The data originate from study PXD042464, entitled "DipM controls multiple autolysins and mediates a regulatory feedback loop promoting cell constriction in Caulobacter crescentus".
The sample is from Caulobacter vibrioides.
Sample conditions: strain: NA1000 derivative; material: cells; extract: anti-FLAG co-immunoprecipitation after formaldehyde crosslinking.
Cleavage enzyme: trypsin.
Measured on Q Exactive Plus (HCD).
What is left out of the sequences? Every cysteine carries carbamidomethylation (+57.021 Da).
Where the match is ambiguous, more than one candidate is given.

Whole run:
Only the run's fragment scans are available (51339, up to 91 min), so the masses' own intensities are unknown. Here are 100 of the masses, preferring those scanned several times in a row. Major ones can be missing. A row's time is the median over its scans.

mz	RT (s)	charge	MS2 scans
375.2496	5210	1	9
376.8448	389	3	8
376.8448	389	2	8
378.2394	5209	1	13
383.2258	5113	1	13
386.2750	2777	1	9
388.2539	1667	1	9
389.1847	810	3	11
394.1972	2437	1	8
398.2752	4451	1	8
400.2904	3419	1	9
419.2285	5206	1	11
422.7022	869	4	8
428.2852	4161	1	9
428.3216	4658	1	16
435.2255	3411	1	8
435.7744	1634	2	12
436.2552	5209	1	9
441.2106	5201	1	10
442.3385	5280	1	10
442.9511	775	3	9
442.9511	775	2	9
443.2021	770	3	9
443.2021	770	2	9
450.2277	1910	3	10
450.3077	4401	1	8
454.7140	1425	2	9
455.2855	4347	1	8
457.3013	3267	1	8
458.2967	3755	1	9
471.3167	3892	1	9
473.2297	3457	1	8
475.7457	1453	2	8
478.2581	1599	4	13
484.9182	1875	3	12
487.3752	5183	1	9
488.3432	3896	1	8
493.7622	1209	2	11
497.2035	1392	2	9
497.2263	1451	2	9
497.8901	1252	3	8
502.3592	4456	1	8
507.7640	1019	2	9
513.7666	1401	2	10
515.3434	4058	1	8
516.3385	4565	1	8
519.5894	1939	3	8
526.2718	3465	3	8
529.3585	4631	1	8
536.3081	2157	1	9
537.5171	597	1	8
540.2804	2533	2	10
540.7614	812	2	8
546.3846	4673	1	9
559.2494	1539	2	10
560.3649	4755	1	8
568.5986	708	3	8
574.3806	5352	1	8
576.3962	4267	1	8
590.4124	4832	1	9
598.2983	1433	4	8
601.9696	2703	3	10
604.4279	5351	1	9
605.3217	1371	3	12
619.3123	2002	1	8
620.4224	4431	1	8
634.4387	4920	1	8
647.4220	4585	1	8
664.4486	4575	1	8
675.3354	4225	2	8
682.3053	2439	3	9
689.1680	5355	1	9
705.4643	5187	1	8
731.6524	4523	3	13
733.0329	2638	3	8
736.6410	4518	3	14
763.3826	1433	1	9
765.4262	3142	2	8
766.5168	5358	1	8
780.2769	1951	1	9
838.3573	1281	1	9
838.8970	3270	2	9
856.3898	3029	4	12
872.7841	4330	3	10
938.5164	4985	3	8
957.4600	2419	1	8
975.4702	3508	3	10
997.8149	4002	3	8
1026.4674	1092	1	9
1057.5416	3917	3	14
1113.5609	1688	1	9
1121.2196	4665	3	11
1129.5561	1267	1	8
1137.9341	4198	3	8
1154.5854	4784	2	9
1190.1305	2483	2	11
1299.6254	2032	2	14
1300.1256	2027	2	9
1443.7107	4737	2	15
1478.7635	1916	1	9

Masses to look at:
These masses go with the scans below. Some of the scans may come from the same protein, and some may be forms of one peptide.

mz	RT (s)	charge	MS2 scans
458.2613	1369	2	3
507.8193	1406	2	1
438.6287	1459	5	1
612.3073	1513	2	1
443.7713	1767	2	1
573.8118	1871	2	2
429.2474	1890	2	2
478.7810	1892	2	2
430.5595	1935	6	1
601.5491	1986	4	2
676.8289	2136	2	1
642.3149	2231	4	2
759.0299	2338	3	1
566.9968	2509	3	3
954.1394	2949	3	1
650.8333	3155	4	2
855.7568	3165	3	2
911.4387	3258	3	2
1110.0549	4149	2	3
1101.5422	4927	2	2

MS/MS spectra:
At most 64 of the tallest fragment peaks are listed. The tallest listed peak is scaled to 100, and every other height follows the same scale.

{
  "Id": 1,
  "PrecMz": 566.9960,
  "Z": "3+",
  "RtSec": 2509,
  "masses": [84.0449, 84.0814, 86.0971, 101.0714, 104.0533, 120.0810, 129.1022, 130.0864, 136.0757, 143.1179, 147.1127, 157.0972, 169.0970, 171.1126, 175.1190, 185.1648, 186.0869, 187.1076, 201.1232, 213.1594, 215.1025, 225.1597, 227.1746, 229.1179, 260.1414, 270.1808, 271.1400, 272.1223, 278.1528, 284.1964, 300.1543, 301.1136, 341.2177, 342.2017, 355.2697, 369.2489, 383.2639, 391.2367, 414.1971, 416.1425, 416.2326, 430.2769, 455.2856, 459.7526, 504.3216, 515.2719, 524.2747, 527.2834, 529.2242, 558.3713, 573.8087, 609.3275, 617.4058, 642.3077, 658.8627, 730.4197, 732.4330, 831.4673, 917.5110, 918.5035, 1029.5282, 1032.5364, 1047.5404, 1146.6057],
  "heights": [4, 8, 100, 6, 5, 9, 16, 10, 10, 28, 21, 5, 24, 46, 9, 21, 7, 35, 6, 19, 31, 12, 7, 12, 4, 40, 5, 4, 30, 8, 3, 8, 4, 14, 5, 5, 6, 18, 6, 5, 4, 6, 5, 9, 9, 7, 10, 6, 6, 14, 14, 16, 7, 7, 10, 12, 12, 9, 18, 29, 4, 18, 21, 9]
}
Candidates, best first:
1. IGVLVAVESTGDKAALR - secure
From: Elongation factor Ts (tsf, B8GWS2)
Fragment matches: 175.1190 (y1), 430.2769 (y4), 558.3713 (y5), 730.4197 (y7), 831.4673 (y8), 416.2326 (y8++), 918.5035 (y9), 459.7526 (y9++), 1047.5404 (y10), 524.2747 (y10++), 1146.6057 (y11), 573.8087 (y11++), 609.3275 (y12++), 658.8627 (y13++), 171.1126 (b2), 270.1808 (b3), 383.2639 (b4), 1029.5282 (y10-H2O), 515.2719 (y10-H2O++), 143.1179 (a2), 355.2697 (a4), 129.1022 (internal-GV-CO), 157.0972 (internal-GV), 185.1648 (internal-VL-CO), 201.1232 (internal-VE-CO), 213.1594 (internal-VL), 229.1179 (internal-VE), 284.1964 (internal-LVA), 300.1543 (internal-AVE), 369.2489 (internal-GVLV), 84.0449 (Imm-E-H2O), 84.0814 (Imm-K-NH3), 86.0971 (Imm-L/I)
Another precursor seems to contribute: VDGQDLLIMK/2 at m/z 566.31, with 147.1127 (y1), 215.1025 (b2), 272.1223 (b3), 278.1528 (y2), 391.2367 (y3), 504.3216 (y4), 617.4058 (y5), 732.4330 (y6), 917.5110 (y8), 1032.5364 (y9)

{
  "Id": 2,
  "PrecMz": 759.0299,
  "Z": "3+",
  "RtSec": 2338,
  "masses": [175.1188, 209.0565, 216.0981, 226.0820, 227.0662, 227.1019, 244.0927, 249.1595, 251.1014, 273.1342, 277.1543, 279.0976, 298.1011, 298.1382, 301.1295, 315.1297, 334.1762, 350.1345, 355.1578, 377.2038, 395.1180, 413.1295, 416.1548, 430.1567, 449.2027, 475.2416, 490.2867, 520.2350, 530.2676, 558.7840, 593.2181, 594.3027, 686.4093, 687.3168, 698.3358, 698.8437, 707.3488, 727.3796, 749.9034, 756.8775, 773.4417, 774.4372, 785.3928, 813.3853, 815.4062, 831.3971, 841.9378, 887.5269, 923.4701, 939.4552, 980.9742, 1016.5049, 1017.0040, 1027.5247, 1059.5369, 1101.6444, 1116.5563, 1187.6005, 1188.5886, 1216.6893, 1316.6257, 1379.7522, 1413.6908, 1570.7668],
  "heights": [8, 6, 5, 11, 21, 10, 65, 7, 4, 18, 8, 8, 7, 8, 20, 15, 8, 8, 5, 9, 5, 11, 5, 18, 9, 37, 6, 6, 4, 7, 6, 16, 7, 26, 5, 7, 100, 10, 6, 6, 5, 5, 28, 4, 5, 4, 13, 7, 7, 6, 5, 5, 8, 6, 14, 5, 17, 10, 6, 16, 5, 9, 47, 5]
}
Candidates, best first:
1. DQADYIGVPEAGPFKPDHYR - secure
From: Adenosylhomocysteinase (ahcY, Q9ABH0)
Fragment matches: 175.1188 (y1), 475.2416 (y3), 687.3168 (y5), 815.4062 (y6), 1059.5369 (y8), 530.2676 (y8++), 1116.5563 (y9), 558.7840 (y9++), 1187.6005 (y10), 594.3027 (y10++), 1316.6257 (y11), 1413.6908 (y12), 707.3488 (y12++), 756.8775 (y13++), 785.3928 (y14++), 841.9378 (y15++), 923.4701 (y16++), 980.9742 (y17++), 1016.5049 (y18++), 244.0927 (b2), 315.1297 (b3), 430.1567 (b4), 593.2181 (b5), 698.3358 (y12-H2O++), 698.8437 (y12-NH3++), 226.0820 (b2-H2O), 227.0662 (b2-NH3), 298.1011 (b3-NH3), 413.1295 (b4-NH3), 1570.7668 (b15-H2O), 216.0981 (a2), 227.1019 (internal-PE), 249.1595 (internal-YI-CO), 251.1014 (internal-DY-CO), 273.1342 (internal-HY-CO), 277.1543 (internal-YI), 279.0976 (internal-DY), 298.1382 (internal-PEA), 301.1295 (internal-HY), 334.1762 (internal-YIG), 350.1345 (internal-ADY), 416.1548 (internal-DHY), 449.2027 (internal-DYIG), 1017.0040 (y18++ iso1)

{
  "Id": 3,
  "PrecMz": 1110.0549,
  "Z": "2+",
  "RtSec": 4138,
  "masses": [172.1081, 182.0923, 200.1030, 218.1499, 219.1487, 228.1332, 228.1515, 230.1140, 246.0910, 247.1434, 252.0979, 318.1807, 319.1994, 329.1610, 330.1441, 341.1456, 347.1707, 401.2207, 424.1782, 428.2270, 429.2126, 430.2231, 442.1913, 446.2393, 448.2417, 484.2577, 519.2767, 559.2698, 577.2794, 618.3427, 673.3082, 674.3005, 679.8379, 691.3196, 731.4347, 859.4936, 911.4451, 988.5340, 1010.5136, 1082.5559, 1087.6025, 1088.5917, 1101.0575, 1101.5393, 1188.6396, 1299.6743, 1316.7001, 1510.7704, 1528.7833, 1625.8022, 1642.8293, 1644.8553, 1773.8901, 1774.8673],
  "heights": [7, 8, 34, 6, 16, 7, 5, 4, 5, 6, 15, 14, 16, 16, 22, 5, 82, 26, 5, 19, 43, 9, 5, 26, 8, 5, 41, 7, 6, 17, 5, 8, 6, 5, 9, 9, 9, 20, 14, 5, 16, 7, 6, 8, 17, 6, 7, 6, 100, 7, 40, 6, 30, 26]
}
Candidates, best first:
1. QAFVMNPDQTVEQLVAETAK - secure
From: Elongation factor Ts (tsf, B8GWS2)
Fragment matches: 218.1499 (y2), 319.1994 (y3), 448.2417 (y4), 519.2767 (y5), 618.3427 (y6), 731.4347 (y7), 859.4936 (y8), 988.5340 (y9), 1087.6025 (y10), 1188.6396 (y11), 1316.7001 (y12), 1528.7833 (y14), 1642.8293 (y15), 1773.8901 (y16), 1010.5136 (y18++), 200.1030 (b2), 347.1707 (b3), 446.2393 (b4), 577.2794 (b5), 691.3196 (b6), 430.2231 (y4-H2O), 1299.6743 (y12-NH3), 1510.7704 (y14-H2O), 1625.8022 (y15-NH3), 182.0923 (b2-H2O), 329.1610 (b3-H2O), 330.1441 (b3-NH3), 428.2270 (b4-H2O), 429.2126 (b4-NH3), 559.2698 (b5-H2O), 673.3082 (b6-H2O), 674.3005 (b6-NH3), 172.1081 (a2), 1101.0575 (prec-H2O++), 1101.5393 (prec-NH3++), 219.1487 (internal-FV-CO), 230.1140 (internal-QT), 246.0910 (internal-MN), 247.1434 (internal-FV), 318.1807 (internal-AFV), 341.1456 (internal-PDQ), 442.1913 (internal-PDQT)

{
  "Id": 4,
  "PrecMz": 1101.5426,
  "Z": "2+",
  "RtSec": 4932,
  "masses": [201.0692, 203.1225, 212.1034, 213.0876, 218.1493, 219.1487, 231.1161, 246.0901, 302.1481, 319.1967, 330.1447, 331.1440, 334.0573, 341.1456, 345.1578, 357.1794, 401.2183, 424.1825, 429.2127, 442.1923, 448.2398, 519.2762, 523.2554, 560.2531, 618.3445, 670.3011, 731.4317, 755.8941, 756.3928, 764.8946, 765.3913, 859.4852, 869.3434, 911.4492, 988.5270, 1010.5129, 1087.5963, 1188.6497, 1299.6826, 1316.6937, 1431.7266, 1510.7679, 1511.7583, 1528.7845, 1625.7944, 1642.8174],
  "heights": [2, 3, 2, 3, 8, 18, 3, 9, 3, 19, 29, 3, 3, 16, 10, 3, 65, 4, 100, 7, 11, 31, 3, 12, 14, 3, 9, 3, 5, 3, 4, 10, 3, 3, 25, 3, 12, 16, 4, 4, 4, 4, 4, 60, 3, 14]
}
Against scan 3, this peptide measures about 17.02 Da lighter. The peaks in common include that scan's y8, y9, y10, y11, y12, y14, y15 and y18++. Shifted by that mass: that scan's b3 to 330.1447, b4 to 429.2127, b5 to 560.2531.
Candidates, best first:
1. (-17.03)-QAFVMNPDQTVEQLVAETAK - secure
From: Elongation factor Ts (tsf, B8GWS2)
Fragment matches: 218.1493 (y2), 319.1967 (y3), 448.2398 (y4), 519.2762 (y5), 618.3445 (y6), 731.4317 (y7), 859.4852 (y8), 988.5270 (y9), 1087.5963 (y10), 1188.6497 (y11), 1316.6937 (y12), 1431.7266 (y13), 1528.7845 (y14), 764.8946 (y14++), 1642.8174 (y15), 1010.5129 (y18++), 330.1447 (b3), 429.2127 (b4), 560.2531 (b5), 1299.6826 (y12-NH3), 1510.7679 (y14-H2O), 1511.7583 (y14-NH3), 755.8941 (y14-H2O++), 1625.7944 (y15-NH3), 869.3434 (b8-NH3), 302.1481 (a3), 401.2183 (a4), 203.1225 (internal-VM-CO), 212.1034 (internal-NP), 213.0876 (internal-PD), 231.1161 (internal-VM), 246.0901 (internal-MN), 341.1456 (internal-PDQ), 345.1578 (internal-VMN), 442.1923 (internal-PDQT), 670.3011 (internal-PDQTVE), 756.3928 (y14-H2O++ iso1), 765.3913 (y14++ iso1)

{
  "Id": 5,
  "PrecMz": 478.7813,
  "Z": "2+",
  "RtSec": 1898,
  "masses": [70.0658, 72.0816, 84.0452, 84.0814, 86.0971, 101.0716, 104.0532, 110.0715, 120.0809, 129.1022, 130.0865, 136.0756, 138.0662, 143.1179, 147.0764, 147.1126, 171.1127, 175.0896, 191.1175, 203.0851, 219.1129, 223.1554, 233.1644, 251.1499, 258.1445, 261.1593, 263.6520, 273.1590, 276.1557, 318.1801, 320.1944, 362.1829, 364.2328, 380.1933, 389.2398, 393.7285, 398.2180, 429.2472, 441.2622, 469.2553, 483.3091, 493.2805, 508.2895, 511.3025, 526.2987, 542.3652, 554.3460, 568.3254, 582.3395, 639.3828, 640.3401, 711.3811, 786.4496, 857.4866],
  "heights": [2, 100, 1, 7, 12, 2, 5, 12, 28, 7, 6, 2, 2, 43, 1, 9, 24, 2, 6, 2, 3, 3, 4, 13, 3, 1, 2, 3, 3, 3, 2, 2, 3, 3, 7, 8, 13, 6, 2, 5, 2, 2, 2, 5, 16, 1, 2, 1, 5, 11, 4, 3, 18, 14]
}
Candidates, best first:
1. VAFLHLEK - secure
From: Adenosylhomocysteinase (ahcY, Q9ABH0)
Fragment matches: 147.1126 (y1), 276.1557 (y2), 389.2398 (y3), 526.2987 (y4), 263.6520 (y4++), 639.3828 (y5), 320.1944 (y5++), 786.4496 (y6), 393.7285 (y6++), 857.4866 (y7), 429.2472 (y7++), 171.1127 (b2), 318.1801 (b3), 568.3254 (b5), 129.1022 (y1-H2O), 130.0865 (y1-NH3), 258.1445 (y2-H2O), 508.2895 (y4-H2O), 143.1179 (a2), 191.1175 (internal-AF-CO), 219.1129 (internal-AF), 223.1554 (internal-LH-CO), 233.1644 (internal-FL-CO), 251.1499 (internal-LH), 261.1593 (internal-FL), 362.1829 (internal-HLE-H2O), 364.2328 (internal-LHL), 380.1933 (internal-HLE), 398.2180 (internal-FLH), 469.2553 (internal-AFLH), 511.3025 (internal-FLHL), 72.0816 (Imm-V), 84.0452 (Imm-E-H2O), 84.0814 (Imm-K-NH3), 86.0971 (Imm-L/I), 110.0715 (Imm-H), 120.0809 (Imm-F)

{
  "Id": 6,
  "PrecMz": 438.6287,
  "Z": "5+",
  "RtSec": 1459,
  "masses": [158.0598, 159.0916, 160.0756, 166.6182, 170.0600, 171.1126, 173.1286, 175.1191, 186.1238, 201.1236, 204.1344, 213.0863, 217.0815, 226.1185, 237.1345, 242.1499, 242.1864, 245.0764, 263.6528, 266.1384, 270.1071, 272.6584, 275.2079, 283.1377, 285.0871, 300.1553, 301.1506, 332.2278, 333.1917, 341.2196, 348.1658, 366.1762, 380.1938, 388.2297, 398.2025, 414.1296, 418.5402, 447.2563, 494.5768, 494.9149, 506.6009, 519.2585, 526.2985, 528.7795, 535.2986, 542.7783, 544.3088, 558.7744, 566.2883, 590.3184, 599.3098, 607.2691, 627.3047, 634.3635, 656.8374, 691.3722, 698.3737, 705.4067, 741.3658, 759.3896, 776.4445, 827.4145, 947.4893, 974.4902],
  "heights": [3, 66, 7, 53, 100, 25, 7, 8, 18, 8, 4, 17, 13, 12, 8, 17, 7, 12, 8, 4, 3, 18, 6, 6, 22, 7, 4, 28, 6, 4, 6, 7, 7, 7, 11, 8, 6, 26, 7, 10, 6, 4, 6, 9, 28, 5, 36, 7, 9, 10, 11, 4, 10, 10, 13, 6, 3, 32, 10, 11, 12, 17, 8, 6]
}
Candidates, best first:
1. WDEIKPQVHHVEFPDGKK - probable
From: Adenosylhomocysteinase (ahcY, Q9ABH0)
Fragment matches: 275.2079 (y2), 332.2278 (y3), 166.6182 (y3++), 447.2563 (y4), 544.3088 (y5), 272.6584 (y5++), 691.3722 (y6), 528.7795 (y9++), 759.3896 (y13++), 506.6009 (y13+++), 526.2985 (y5-H2O), 263.6528 (y5-H2O++), 558.7744 (b9-NH3++), 627.3047 (b10-NH3++), 741.3658 (b12-NH3++), 270.1071 (internal-PDG), 301.1506 (internal-DGK), 348.1658 (internal-HVE-H2O), 366.1762 (internal-HVE), 398.2025 (internal-PDGK), 698.3737 (internal-PQVHHV), 159.0916 (Imm-W)
Another precursor seems to contribute: VAAVFVNR/2 at m/z 438.26, with 171.1126 (b2), 175.1191 (y1), 242.1499 (b3), 341.2196 (b4), 388.2297 (y3), 535.2986 (y4), 634.3635 (y5), 705.4067 (y6), 776.4445 (y7)

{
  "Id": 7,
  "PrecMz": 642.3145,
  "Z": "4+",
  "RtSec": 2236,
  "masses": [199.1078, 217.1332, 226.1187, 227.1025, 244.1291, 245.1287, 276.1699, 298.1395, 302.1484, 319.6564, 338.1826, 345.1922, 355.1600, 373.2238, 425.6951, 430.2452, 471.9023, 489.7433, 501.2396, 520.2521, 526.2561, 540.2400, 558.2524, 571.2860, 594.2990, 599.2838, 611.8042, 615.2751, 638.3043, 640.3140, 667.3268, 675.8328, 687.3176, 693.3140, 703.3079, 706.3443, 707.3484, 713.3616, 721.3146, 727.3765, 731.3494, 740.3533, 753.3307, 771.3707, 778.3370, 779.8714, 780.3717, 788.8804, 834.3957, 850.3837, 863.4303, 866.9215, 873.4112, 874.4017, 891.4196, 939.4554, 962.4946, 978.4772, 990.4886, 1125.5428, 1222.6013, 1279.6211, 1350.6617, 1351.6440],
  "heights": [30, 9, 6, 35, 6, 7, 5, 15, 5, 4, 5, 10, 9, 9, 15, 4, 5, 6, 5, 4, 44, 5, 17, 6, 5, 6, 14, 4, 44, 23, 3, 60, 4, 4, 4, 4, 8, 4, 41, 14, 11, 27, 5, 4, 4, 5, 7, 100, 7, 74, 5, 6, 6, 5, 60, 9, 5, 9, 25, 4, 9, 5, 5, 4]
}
Against scan 2, the neutral mass is about 291.16 Da heavier. Shifted by that mass, divided by the ion's charge: that scan's b4 to 721.3146 (b6 here), y5 to 978.4772 (y7 here), y8++ to 675.8328 (y11++ here).
Candidates, best first:
1. KDQADYIGVPEAGPFKPDHYRY - secure
From: Adenosylhomocysteinase (ahcY, Q9ABH0)
Fragment matches: 338.1826 (y2), 638.3043 (y4), 319.6564 (y4++), 753.3307 (y5), 850.3837 (y6), 425.6951 (y6++), 978.4772 (y7), 489.7433 (y7++), 1125.5428 (y8), 1222.6013 (y9), 611.8042 (y9++), 1279.6211 (y10), 640.3140 (y10++), 1350.6617 (y11), 675.8328 (y11++), 740.3533 (y12++), 788.8804 (y13++), 526.2561 (y13+++), 866.9215 (y15++), 244.1291 (b2), 558.2524 (b5), 721.3146 (b6), 834.3957 (b7), 891.4196 (b8), 990.4886 (b9), 731.3494 (y12-H2O++), 779.8714 (y13-H2O++), 780.3717 (y13-NH3++), 226.1187 (b2-H2O), 227.1025 (b2-NH3), 355.1600 (b3-NH3), 540.2400 (b5-H2O), 703.3079 (b6-H2O), 873.4112 (b8-H2O), 874.4017 (b8-NH3), 863.4303 (a8), 962.4946 (a9), 217.1332 (internal-PF-CO), 245.1287 (internal-PF), 276.1699 (internal-FK), 298.1395 (internal-PEA), 302.1484 (internal-GPF), 373.2238 (internal-PFK), 430.2452 (internal-GPFK), 599.2838 (internal-PEAGPF)

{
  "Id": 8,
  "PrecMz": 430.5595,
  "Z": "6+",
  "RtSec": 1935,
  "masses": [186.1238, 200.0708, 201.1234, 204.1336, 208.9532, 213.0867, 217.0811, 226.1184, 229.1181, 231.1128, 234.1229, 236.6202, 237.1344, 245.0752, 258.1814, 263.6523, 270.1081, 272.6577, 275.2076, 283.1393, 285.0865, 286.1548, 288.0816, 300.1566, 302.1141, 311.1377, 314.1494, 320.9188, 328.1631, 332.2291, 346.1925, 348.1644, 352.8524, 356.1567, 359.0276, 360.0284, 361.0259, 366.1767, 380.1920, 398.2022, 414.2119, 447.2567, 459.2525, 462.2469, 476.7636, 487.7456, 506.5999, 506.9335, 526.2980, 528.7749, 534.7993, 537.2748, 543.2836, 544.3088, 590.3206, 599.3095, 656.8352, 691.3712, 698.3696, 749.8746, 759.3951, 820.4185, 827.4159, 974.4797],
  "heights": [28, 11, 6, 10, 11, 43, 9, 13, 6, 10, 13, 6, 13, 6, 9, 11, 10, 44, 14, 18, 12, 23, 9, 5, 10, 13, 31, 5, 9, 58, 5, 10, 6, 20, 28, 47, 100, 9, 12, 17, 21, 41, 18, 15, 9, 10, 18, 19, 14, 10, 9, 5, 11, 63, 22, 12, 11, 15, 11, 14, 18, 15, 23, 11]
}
Compared with scan 6, this peptide measures about 389.21 Da heavier. Recurring here: scan 6's y3, y4, y5, y5++, y6, y9++, y13++ and y13+++.
Candidates, best first:
1. NFKWDEIKPQVHHVEFPDGKK - probable
From: Adenosylhomocysteinase (ahcY, Q9ABH0)
Fragment matches: 275.2076 (y2), 332.2291 (y3), 447.2567 (y4), 544.3088 (y5), 272.6577 (y5++), 691.3712 (y6), 346.1925 (y6++), 820.4185 (y7), 528.7749 (y9++), 352.8524 (y9+++), 759.3951 (y13++), 506.5999 (y13+++), 258.1814 (y2-NH3), 526.2980 (y5-H2O), 263.6523 (y5-H2O++), 234.1229 (a2), 270.1081 (internal-PDG), 348.1644 (internal-HVE-H2O), 366.1767 (internal-HVE), 398.2022 (internal-PDGK), 462.2469 (internal-FKW), 698.3696 (internal-PQVHHV), 506.9335 (y13+++ iso1)

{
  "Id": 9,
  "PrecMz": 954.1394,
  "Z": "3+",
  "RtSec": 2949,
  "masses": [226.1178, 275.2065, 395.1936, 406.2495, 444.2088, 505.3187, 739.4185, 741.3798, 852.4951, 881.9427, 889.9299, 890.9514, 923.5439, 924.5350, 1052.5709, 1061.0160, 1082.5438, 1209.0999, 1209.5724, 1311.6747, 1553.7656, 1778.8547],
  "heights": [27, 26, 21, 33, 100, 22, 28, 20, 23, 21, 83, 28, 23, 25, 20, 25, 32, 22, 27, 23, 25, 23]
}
Candidates, best first:
1. AEKDPSILNNPQNEEEEALYAVMKK - probable
From: Adenosylhomocysteinase (ahcY, Q9ABH0)
Fragment matches: 275.2065 (y2), 406.2495 (y3), 505.3187 (y4), 739.4185 (y6), 852.4951 (y7), 923.5439 (y8), 1052.5709 (y9), 1553.7656 (y13), 1778.8547 (y15), 889.9299 (y15++), 1209.0999 (y21++), 444.2088 (b4), 741.3798 (b7), 1082.5438 (b10), 226.1178 (internal-PQ)

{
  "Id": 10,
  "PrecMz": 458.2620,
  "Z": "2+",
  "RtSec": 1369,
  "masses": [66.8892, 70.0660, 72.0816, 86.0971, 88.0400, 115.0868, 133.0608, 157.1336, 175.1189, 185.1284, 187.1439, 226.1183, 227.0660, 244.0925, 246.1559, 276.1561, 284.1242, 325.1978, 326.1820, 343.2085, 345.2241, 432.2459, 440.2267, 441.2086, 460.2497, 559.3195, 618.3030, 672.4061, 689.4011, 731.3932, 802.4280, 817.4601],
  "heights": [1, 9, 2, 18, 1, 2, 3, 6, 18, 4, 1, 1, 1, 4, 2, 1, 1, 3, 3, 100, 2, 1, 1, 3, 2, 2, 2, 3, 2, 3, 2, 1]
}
Candidates, best first:
1. LALGEGVEK - secure
From: Elongation factor Ts (tsf, B8GWS2)
Fragment matches: 276.1561 (y2), 432.2459 (y4), 618.3030 (y6), 731.3932 (y7), 802.4280 (y8), 185.1284 (b2), 157.1336 (a2), 72.0816 (Imm-V), 86.0971 (Imm-L/I)

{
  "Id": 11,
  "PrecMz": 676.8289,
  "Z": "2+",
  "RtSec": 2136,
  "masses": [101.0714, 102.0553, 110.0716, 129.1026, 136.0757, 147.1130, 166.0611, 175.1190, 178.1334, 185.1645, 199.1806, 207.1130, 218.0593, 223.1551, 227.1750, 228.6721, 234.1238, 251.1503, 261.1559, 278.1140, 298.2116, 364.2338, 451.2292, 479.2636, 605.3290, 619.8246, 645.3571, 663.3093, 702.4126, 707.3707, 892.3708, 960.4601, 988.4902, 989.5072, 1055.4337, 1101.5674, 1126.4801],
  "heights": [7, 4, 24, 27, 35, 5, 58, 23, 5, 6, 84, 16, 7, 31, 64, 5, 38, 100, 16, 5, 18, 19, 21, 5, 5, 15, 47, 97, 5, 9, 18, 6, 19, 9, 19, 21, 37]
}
Candidates, best first:
1. LLAYNDPDFER - secure
From: RiboL-PSP-HEPN domain-containing protein (CCNA_01785, A0A0H3C941)
Fragment matches: 175.1190 (y1), 451.2292 (y3), 663.3093 (y5), 892.3708 (y7), 1055.4337 (y8), 1126.4801 (y9), 227.1750 (b2), 298.2116 (b3), 199.1806 (a2), 278.1140 (internal-YN), 102.0553 (Imm-E), 136.0757 (Imm-Y)
Another precursor seems to contribute: IHIDIDPSSINK/2 at m/z 676.37, with 147.1130 (y1), 251.1503 (b2), 261.1559 (y2), 364.2338 (b3), 479.2636 (b4), 645.3571 (y6), 707.3707 (b6), 988.4902 (y9)

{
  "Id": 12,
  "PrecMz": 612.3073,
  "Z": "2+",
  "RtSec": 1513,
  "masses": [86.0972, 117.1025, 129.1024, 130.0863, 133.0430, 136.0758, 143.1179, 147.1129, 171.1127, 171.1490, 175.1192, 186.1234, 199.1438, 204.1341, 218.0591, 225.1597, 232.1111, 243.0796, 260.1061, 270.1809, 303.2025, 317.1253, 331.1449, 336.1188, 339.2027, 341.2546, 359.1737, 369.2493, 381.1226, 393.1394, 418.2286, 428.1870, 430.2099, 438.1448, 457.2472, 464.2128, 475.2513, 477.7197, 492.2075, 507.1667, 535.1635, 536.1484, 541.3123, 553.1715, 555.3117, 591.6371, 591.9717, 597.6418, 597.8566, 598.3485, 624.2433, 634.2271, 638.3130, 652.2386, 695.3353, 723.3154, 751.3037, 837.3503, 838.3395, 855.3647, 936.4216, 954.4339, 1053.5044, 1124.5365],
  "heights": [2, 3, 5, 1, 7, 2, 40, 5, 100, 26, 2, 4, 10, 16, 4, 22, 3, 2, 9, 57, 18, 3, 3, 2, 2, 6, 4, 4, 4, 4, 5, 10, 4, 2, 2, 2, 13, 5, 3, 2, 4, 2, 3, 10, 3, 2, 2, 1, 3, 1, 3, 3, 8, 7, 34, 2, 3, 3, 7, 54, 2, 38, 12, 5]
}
Candidates, best first:
1. VAVVCGYGDVGK - secure
From: Adenosylhomocysteinase (ahcY, Q9ABH0)
Fragment matches: 147.1129 (y1), 204.1341 (y2), 303.2025 (y3), 418.2286 (y4), 475.2513 (y5), 638.3130 (y6), 695.3353 (y7), 855.3647 (y8), 428.1870 (y8++), 954.4339 (y9), 477.7197 (y9++), 1053.5044 (y10), 1124.5365 (y11), 171.1127 (b2), 270.1809 (b3), 369.2493 (b4), 129.1024 (y1-H2O), 130.0863 (y1-NH3), 186.1234 (y2-H2O), 837.3503 (y8-H2O), 838.3395 (y8-NH3), 936.4216 (y9-H2O), 143.1179 (a2), 341.2546 (a4), 171.1490 (internal-VV-CO), 199.1438 (internal-VV), 218.0591 (internal-CG), 232.1111 (internal-VC-CO), 260.1061 (internal-VC), 317.1253 (internal-VCG), 336.1188 (internal-YGD), 359.1737 (internal-VVC), 381.1226 (internal-CGY), 393.1394 (internal-GYGD), 430.2099 (internal-AVVC), 438.1448 (internal-CGYG), 133.0430 (Imm-C(cam)), 136.0758 (Imm-Y)

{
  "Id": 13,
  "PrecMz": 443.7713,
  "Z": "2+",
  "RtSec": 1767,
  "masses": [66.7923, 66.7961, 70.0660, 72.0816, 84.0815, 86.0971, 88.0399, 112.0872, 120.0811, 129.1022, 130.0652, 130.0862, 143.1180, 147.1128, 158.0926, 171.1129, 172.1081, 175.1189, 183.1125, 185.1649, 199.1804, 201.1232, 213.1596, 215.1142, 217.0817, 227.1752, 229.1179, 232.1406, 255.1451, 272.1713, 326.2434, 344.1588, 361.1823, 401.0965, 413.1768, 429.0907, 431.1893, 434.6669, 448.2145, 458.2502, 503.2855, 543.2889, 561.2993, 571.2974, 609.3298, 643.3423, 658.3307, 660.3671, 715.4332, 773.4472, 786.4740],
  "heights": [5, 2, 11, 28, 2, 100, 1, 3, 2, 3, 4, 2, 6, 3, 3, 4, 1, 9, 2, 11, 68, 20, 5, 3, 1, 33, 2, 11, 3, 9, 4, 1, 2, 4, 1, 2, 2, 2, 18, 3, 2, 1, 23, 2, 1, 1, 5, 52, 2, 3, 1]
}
Candidates, best first:
1. LIVLSEGR - secure
From: Adenosylhomocysteinase (ahcY, Q9ABH0)
Fragment matches: 175.1189 (y1), 232.1406 (y2), 361.1823 (y3), 448.2145 (y4), 561.2993 (y5), 660.3671 (y6), 773.4472 (y7), 227.1752 (b2), 326.2434 (b3), 158.0926 (y1-NH3), 215.1142 (y2-NH3), 344.1588 (y3-NH3), 431.1893 (y4-NH3), 543.2889 (y5-H2O), 643.3423 (y6-NH3), 199.1804 (a2), 183.1125 (internal-LS-H2O), 185.1649 (internal-IV-CO), 201.1232 (internal-LS), 213.1596 (internal-IV), 217.0817 (internal-SE), 72.0816 (Imm-V), 86.0971 (Imm-L/I), 112.0872 (Imm-R-NH3)

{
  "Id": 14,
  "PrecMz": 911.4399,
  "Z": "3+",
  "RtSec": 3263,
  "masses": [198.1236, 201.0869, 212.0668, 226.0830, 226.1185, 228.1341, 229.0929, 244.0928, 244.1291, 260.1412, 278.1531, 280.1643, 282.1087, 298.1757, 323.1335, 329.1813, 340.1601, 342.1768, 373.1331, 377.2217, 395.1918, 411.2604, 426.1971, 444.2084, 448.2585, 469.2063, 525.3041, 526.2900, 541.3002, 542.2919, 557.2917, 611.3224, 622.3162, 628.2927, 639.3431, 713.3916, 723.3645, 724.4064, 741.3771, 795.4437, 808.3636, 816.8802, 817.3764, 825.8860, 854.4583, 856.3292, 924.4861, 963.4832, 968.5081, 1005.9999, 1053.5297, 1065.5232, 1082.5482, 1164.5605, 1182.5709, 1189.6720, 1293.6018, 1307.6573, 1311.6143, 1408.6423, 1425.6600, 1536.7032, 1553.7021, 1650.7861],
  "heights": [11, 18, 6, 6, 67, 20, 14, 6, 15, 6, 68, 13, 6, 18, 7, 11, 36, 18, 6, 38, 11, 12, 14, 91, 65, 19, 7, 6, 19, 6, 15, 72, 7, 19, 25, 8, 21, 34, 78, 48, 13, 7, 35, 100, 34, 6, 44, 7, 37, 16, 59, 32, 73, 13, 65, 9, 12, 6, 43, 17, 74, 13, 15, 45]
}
Relative to scan 9, the neutral mass is about 128.10 Da lighter. Shared peaks include scan 9's b4, b7 and b10. Shifted by that mass: scan 9's y3 to 278.1531 (y2 here), y4 to 377.2217 (y3 here), y6 to 611.3224 (y5 here), y7 to 724.4064 (y6 here), y8 to 795.4437 (y7 here).
Candidates, best first:
1. AEKDPSILNNPQNEEEEALYAVMK - secure
From: Adenosylhomocysteinase (ahcY, Q9ABH0)
Fragment matches: 278.1531 (y2), 377.2217 (y3), 448.2585 (y4), 611.3224 (y5), 724.4064 (y6), 795.4437 (y7), 924.4861 (y8), 1053.5297 (y9), 1182.5709 (y10), 1311.6143 (y11), 1425.6600 (y12), 1553.7021 (y13), 825.8860 (y14++), 201.0869 (b2), 329.1813 (b3), 444.2084 (b4), 628.2927 (b6), 741.3771 (b7), 854.4583 (b8), 968.5081 (b9), 1082.5482 (b10), 1307.6573 (b12), 1293.6018 (b23++), 260.1412 (y2-H2O), 1164.5605 (y10-H2O), 1408.6423 (y12-NH3), 816.8802 (y14-H2O++), 817.3764 (y14-NH3++), 426.1971 (b4-H2O), 723.3645 (b7-H2O), 1065.5232 (b10-NH3), 198.1236 (internal-PQ-CO), 226.0830 (internal-NE-H2O), 226.1185 (internal-PQ), 228.1341 (internal-LN), 229.0929 (internal-NN), 244.0928 (internal-NE), 244.1291 (internal-KD), 280.1643 (internal-PSI-H2O), 298.1757 (internal-PSI), 340.1601 (internal-NPQ), 342.1768 (internal-LNN), 373.1331 (internal-NEE), 411.2604 (internal-PSIL), 469.2063 (internal-PQNE), 525.3041 (internal-PSILN), 639.3431 (internal-PSILNN)

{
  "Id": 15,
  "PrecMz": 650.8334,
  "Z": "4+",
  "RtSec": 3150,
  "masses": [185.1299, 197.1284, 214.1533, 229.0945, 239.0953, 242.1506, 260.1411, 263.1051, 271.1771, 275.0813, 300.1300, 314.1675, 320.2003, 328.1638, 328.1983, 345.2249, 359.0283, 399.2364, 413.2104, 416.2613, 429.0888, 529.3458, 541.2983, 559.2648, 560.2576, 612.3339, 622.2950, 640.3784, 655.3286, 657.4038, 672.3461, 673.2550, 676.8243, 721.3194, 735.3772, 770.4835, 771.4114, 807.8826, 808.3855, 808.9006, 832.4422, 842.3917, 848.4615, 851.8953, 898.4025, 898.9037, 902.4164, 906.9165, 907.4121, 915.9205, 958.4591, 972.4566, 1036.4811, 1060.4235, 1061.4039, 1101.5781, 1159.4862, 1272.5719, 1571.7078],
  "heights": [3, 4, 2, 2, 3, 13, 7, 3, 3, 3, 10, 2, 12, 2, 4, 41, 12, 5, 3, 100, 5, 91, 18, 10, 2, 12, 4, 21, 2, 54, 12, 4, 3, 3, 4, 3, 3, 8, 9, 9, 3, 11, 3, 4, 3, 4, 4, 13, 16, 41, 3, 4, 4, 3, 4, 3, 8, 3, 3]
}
Candidates, best first:
1. MKNNAIVCNIGHFDSEIQIAGLR - secure
From: Adenosylhomocysteinase (ahcY, Q9ABH0)
Fragment matches: 345.2249 (y3), 416.2613 (y4), 529.3458 (y5), 657.4038 (y6), 770.4835 (y7), 1101.5781 (y10), 260.1411 (b2), 559.2648 (b5), 672.3461 (b6), 771.4114 (b7), 676.8243 (b12++), 807.8826 (b14++), 915.9205 (b16++), 972.4566 (b17++), 1036.4811 (b18++), 271.1771 (y2-NH3), 328.1983 (y3-NH3), 399.2364 (y4-NH3), 640.3784 (y6-NH3), 655.3286 (b6-NH3), 328.1638 (b6-NH3++), 842.3917 (b15-H2O++), 906.9165 (b16-H2O++), 907.4121 (b16-NH3++), 185.1299 (internal-AI), 214.1533 (internal-IQ-CO), 229.0945 (internal-NN), 242.1506 (internal-IQ), 275.0813 (internal-CN), 300.1300 (internal-NNA), 413.2104 (internal-NNAI), 808.3855 (b14++ iso1)

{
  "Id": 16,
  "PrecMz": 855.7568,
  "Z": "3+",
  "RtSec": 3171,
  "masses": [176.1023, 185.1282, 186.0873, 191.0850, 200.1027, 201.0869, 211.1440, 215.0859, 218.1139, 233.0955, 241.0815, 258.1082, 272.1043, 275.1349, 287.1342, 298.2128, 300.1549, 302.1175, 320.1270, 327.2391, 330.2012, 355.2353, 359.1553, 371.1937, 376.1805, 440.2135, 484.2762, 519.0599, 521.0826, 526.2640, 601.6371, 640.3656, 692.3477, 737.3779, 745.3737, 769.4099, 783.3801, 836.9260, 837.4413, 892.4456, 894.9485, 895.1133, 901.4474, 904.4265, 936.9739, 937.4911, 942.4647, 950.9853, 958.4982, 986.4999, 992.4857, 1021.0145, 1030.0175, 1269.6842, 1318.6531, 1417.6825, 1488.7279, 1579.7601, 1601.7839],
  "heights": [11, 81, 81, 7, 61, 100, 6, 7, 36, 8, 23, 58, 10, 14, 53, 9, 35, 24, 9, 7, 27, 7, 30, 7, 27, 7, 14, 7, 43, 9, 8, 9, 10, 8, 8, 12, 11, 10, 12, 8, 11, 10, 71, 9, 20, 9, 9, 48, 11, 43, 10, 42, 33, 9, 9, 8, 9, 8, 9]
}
Candidates, best first:
1. LALGEGVEKKQDDFAAEVASMTGQA - secure
From: Elongation factor Ts (tsf, B8GWS2)
Fragment matches: 218.1139 (y2), 275.1349 (y3), 376.1805 (y4), 185.1282 (b2), 298.2128 (b3), 355.2353 (b4), 484.2762 (b5), 640.3656 (b7), 769.4099 (b8), 692.3477 (b13++), 836.9260 (b16++), 901.4474 (b17++), 950.9853 (b18++), 986.4999 (b19++), 1030.0175 (b20++), 200.1027 (y2-H2O), 201.0869 (y2-NH3), 258.1082 (y3-NH3), 359.1553 (y4-NH3), 892.4456 (b17-H2O++), 942.4647 (b18-NH3++), 1021.0145 (b20-H2O++), 327.2391 (a4), 186.0873 (internal-GQ), 215.0859 (internal-MT-H2O), 233.0955 (internal-MT), 287.1342 (internal-TGQ), 300.1549 (internal-LGE), 302.1175 (internal-SMT-H2O), 320.1270 (internal-SMT), 371.1937 (internal-ALGE)

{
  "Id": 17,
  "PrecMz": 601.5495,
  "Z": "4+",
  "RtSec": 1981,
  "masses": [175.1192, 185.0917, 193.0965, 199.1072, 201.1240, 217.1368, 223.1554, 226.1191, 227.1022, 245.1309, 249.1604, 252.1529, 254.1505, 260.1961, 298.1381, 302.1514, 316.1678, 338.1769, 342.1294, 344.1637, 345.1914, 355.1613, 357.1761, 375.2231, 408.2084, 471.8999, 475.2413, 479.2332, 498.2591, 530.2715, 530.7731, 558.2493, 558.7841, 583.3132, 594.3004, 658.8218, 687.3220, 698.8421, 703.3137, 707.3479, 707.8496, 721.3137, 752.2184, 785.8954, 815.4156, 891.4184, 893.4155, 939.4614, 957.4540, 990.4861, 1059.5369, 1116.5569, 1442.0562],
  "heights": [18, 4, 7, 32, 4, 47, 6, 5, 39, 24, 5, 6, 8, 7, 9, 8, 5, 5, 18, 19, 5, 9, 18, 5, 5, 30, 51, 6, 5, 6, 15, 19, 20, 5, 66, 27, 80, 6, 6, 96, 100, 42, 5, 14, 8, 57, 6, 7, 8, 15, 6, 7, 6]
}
Compared with scan 2, this peptide measures about 128.10 Da heavier. Shared peaks include scan 2's y5, y6, y8, y8++, y9, y9++, y10++ and y12++. Shifted by that mass: scan 2's b4 to 558.2493 (b5 here), b5 to 721.3137 (b6 here).
Candidates, best first:
1. KDQADYIGVPEAGPFKPDHYR - secure
From: Adenosylhomocysteinase (ahcY, Q9ABH0)
Fragment matches: 175.1192 (y1), 475.2413 (y3), 687.3220 (y5), 344.1637 (y5++), 815.4156 (y6), 408.2084 (y6++), 1059.5369 (y8), 530.2715 (y8++), 1116.5569 (y9), 558.7841 (y9++), 594.3004 (y10++), 658.8218 (y11++), 707.3479 (y12++), 471.8999 (y12+++), 558.2493 (b5), 721.3137 (b6), 891.4184 (b8), 990.4861 (b9), 226.1191 (b2-H2O), 227.1022 (b2-NH3), 355.1613 (b3-NH3), 254.1505 (internal-GVP), 298.1381 (internal-PEA), 302.1514 (internal-GPF), 707.8496 (y12++ iso1)

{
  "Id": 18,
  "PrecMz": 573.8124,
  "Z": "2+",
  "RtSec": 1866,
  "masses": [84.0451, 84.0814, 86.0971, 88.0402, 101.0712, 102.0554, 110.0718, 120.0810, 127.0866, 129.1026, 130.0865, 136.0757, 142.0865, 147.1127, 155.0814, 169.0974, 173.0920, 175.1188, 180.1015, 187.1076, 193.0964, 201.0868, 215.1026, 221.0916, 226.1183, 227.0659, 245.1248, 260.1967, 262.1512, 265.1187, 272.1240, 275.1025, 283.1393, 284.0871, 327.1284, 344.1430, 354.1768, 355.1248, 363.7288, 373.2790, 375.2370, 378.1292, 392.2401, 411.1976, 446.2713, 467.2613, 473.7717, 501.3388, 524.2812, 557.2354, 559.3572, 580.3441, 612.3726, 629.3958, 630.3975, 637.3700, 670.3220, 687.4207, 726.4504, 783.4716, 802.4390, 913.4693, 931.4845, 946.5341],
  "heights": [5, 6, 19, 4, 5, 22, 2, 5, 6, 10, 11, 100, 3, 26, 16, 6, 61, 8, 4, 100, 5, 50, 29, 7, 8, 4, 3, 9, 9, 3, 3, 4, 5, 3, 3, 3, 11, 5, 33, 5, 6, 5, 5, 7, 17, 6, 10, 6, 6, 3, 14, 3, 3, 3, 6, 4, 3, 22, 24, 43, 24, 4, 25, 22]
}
Candidates, best first:
1. AEYGPQQILK - secure
From: Adenosylhomocysteinase (ahcY, Q9ABH0)
Fragment matches: 147.1127 (y1), 260.1967 (y2), 373.2790 (y3), 501.3388 (y4), 629.3958 (y5), 726.4504 (y6), 363.7288 (y6++), 783.4716 (y7), 392.2401 (y7++), 946.5341 (y8), 473.7717 (y8++), 201.0868 (b2), 129.1026 (y1-H2O), 130.0865 (y1-NH3), 612.3726 (y5-NH3), 173.0920 (a2), 127.0866 (internal-GP-CO), 155.0814 (internal-GP), 193.0964 (internal-YG-CO), 221.0916 (internal-YG), 226.1183 (internal-PQ), 283.1393 (internal-GPQ), 354.1768 (internal-PQQ), 411.1976 (internal-GPQQ), 467.2613 (internal-PQQI), 580.3441 (internal-PQQIL), 84.0451 (Imm-E-H2O), 84.0814 (Imm-K-NH3), 86.0971 (Imm-L/I), 101.0712 (Imm-Q), 102.0554 (Imm-E), 136.0757 (Imm-Y)
Another precursor seems to contribute: DVEDGALALSR/2 at m/z 573.29, with 175.1188 (y1), 215.1026 (b2), 262.1512 (y2), 344.1430 (b3), 375.2370 (y3), 446.2713 (y4), 559.3572 (y5), 630.3975 (y6), 802.4390 (y8), 931.4845 (y9)

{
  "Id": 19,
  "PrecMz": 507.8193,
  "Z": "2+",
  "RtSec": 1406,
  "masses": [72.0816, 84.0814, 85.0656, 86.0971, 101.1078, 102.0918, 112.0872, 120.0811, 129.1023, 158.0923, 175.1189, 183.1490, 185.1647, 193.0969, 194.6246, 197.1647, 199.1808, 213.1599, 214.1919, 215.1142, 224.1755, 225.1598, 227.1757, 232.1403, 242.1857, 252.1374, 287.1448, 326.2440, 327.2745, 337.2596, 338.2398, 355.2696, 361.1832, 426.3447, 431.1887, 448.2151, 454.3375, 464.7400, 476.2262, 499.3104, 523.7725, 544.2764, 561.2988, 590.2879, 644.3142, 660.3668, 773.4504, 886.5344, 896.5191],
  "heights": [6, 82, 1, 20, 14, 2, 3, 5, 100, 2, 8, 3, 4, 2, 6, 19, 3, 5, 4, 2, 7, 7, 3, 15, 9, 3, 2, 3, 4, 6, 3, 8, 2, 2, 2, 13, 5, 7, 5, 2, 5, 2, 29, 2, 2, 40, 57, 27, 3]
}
Relative to scan 13, this peptide measures about 128.10 Da heavier. The peaks in common include scan 13's y1, y2, y3, y4, y5, y6 and y7. Moved by the same mass: scan 13's b2 to 355.2696 (b3 here), b3 to 454.3375 (b4 here).
Candidates, best first:
1. KLIVLSEGR - secure
From: Adenosylhomocysteinase (ahcY, Q9ABH0)
Fragment matches: 175.1189 (y1), 232.1403 (y2), 361.1832 (y3), 448.2151 (y4), 561.2988 (y5), 660.3668 (y6), 773.4504 (y7), 886.5344 (y8), 242.1857 (b2), 355.2696 (b3), 454.3375 (b4), 158.0923 (y1-NH3), 215.1142 (y2-NH3), 431.1887 (y4-NH3), 544.2764 (y5-NH3), 224.1755 (b2-H2O), 225.1598 (b2-NH3), 337.2596 (b3-H2O), 338.2398 (b3-NH3), 101.1078 (a1), 214.1919 (a2), 327.2745 (a3), 426.3447 (a4), 499.3104 (prec-NH3++), 185.1647 (internal-IV-CO), 199.1808 (internal-LI-CO), 213.1599 (internal-IV), 227.1757 (internal-LI), 326.2440 (internal-LIV), 72.0816 (Imm-V), 84.0814 (Imm-K-NH3), 86.0971 (Imm-L/I), 112.0872 (Imm-R-NH3)

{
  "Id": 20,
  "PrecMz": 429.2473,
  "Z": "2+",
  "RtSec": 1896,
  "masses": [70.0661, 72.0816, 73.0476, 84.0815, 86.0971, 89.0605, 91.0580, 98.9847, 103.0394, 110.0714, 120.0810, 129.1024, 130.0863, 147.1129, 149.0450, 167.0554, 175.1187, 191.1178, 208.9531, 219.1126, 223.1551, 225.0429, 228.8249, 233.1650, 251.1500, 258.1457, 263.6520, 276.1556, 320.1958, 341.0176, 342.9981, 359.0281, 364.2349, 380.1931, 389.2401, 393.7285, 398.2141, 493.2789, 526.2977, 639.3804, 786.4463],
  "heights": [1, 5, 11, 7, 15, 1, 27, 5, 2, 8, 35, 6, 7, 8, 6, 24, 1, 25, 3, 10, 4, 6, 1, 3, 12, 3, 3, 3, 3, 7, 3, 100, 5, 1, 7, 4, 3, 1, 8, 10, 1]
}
Against scan 5, the neutral mass is about 99.07 Da lighter. Recurring here: scan 5's y2, y3, y4, y4++, y5, y5++, y6 and y6++. Shifted by that mass: that scan's b3 to 219.1126 (b2 here).
Candidates, best first:
1. AFLHLEK - secure
From: Adenosylhomocysteinase (ahcY, Q9ABH0)
Fragment matches: 147.1129 (y1), 276.1556 (y2), 389.2401 (y3), 526.2977 (y4), 263.6520 (y4++), 639.3804 (y5), 320.1958 (y5++), 786.4463 (y6), 393.7285 (y6++), 219.1126 (b2), 129.1024 (y1-H2O), 130.0863 (y1-NH3), 258.1457 (y2-H2O), 191.1178 (a2), 364.2349 (internal-LHL), 380.1931 (internal-HLE), 493.2789 (internal-LHLE), 84.0815 (Imm-K-NH3), 86.0971 (Imm-L/I), 110.0714 (Imm-H), 120.0810 (Imm-F)

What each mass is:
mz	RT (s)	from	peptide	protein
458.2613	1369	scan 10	LALGEGVEK	tsf
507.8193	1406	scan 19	KLIVLSEGR	ahcY
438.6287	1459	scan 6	WDEIKPQVHHVEFPDGKK	ahcY
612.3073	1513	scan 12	VAVVCGYGDVGK	ahcY
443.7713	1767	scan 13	LIVLSEGR	ahcY
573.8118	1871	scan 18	AEYGPQQILK	ahcY
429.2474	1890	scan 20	AFLHLEK	ahcY
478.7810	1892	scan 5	VAFLHLEK	ahcY
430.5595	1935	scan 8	NFKWDEIKPQVHHVEFPDGKK	ahcY
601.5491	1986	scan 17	KDQADYIGVPEAGPFKPDHYR	ahcY
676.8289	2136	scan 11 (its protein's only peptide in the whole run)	LLAYNDPDFER	RiboL-PSP-HEPN domain-containing protein (A0A0H3C941) (rests on one peptide)
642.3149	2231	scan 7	KDQADYIGVPEAGPFKPDHYRY	ahcY
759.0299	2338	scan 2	DQADYIGVPEAGPFKPDHYR	ahcY
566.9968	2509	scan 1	IGVLVAVESTGDKAALR	tsf
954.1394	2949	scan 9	AEKDPSILNNPQNEEEEALYAVMKK	ahcY
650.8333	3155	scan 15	MKNNAIVCNIGHFDSEIQIAGLR	ahcY
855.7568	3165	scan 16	LALGEGVEKKQDDFAAEVASMTGQA	tsf
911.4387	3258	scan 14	AEKDPSILNNPQNEEEEALYAVMK	ahcY
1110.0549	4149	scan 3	QAFVMNPDQTVEQLVAETAK	tsf
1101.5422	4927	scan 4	(-17.03)-QAFVMNPDQTVEQLVAETAK	tsf

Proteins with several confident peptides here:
- Scans 1, 3, 4, 10 and 16: 4 peptides of Elongation factor Ts (tsf, B8GWS2). These scans cover residues 170-186, 255-274 and 288-312 of its 312 residues.
- Scans 2, 5, 6, 7, 8, 9, 12, 13, 14, 15, 17, 18, 19 and 20: 14 peptides of Adenosylhomocysteinase (ahcY, Q9ABH0). These scans cover residues 34-43, 143-167, 248-259, 323-374, 425-432 and 442-463 of its 463 residues.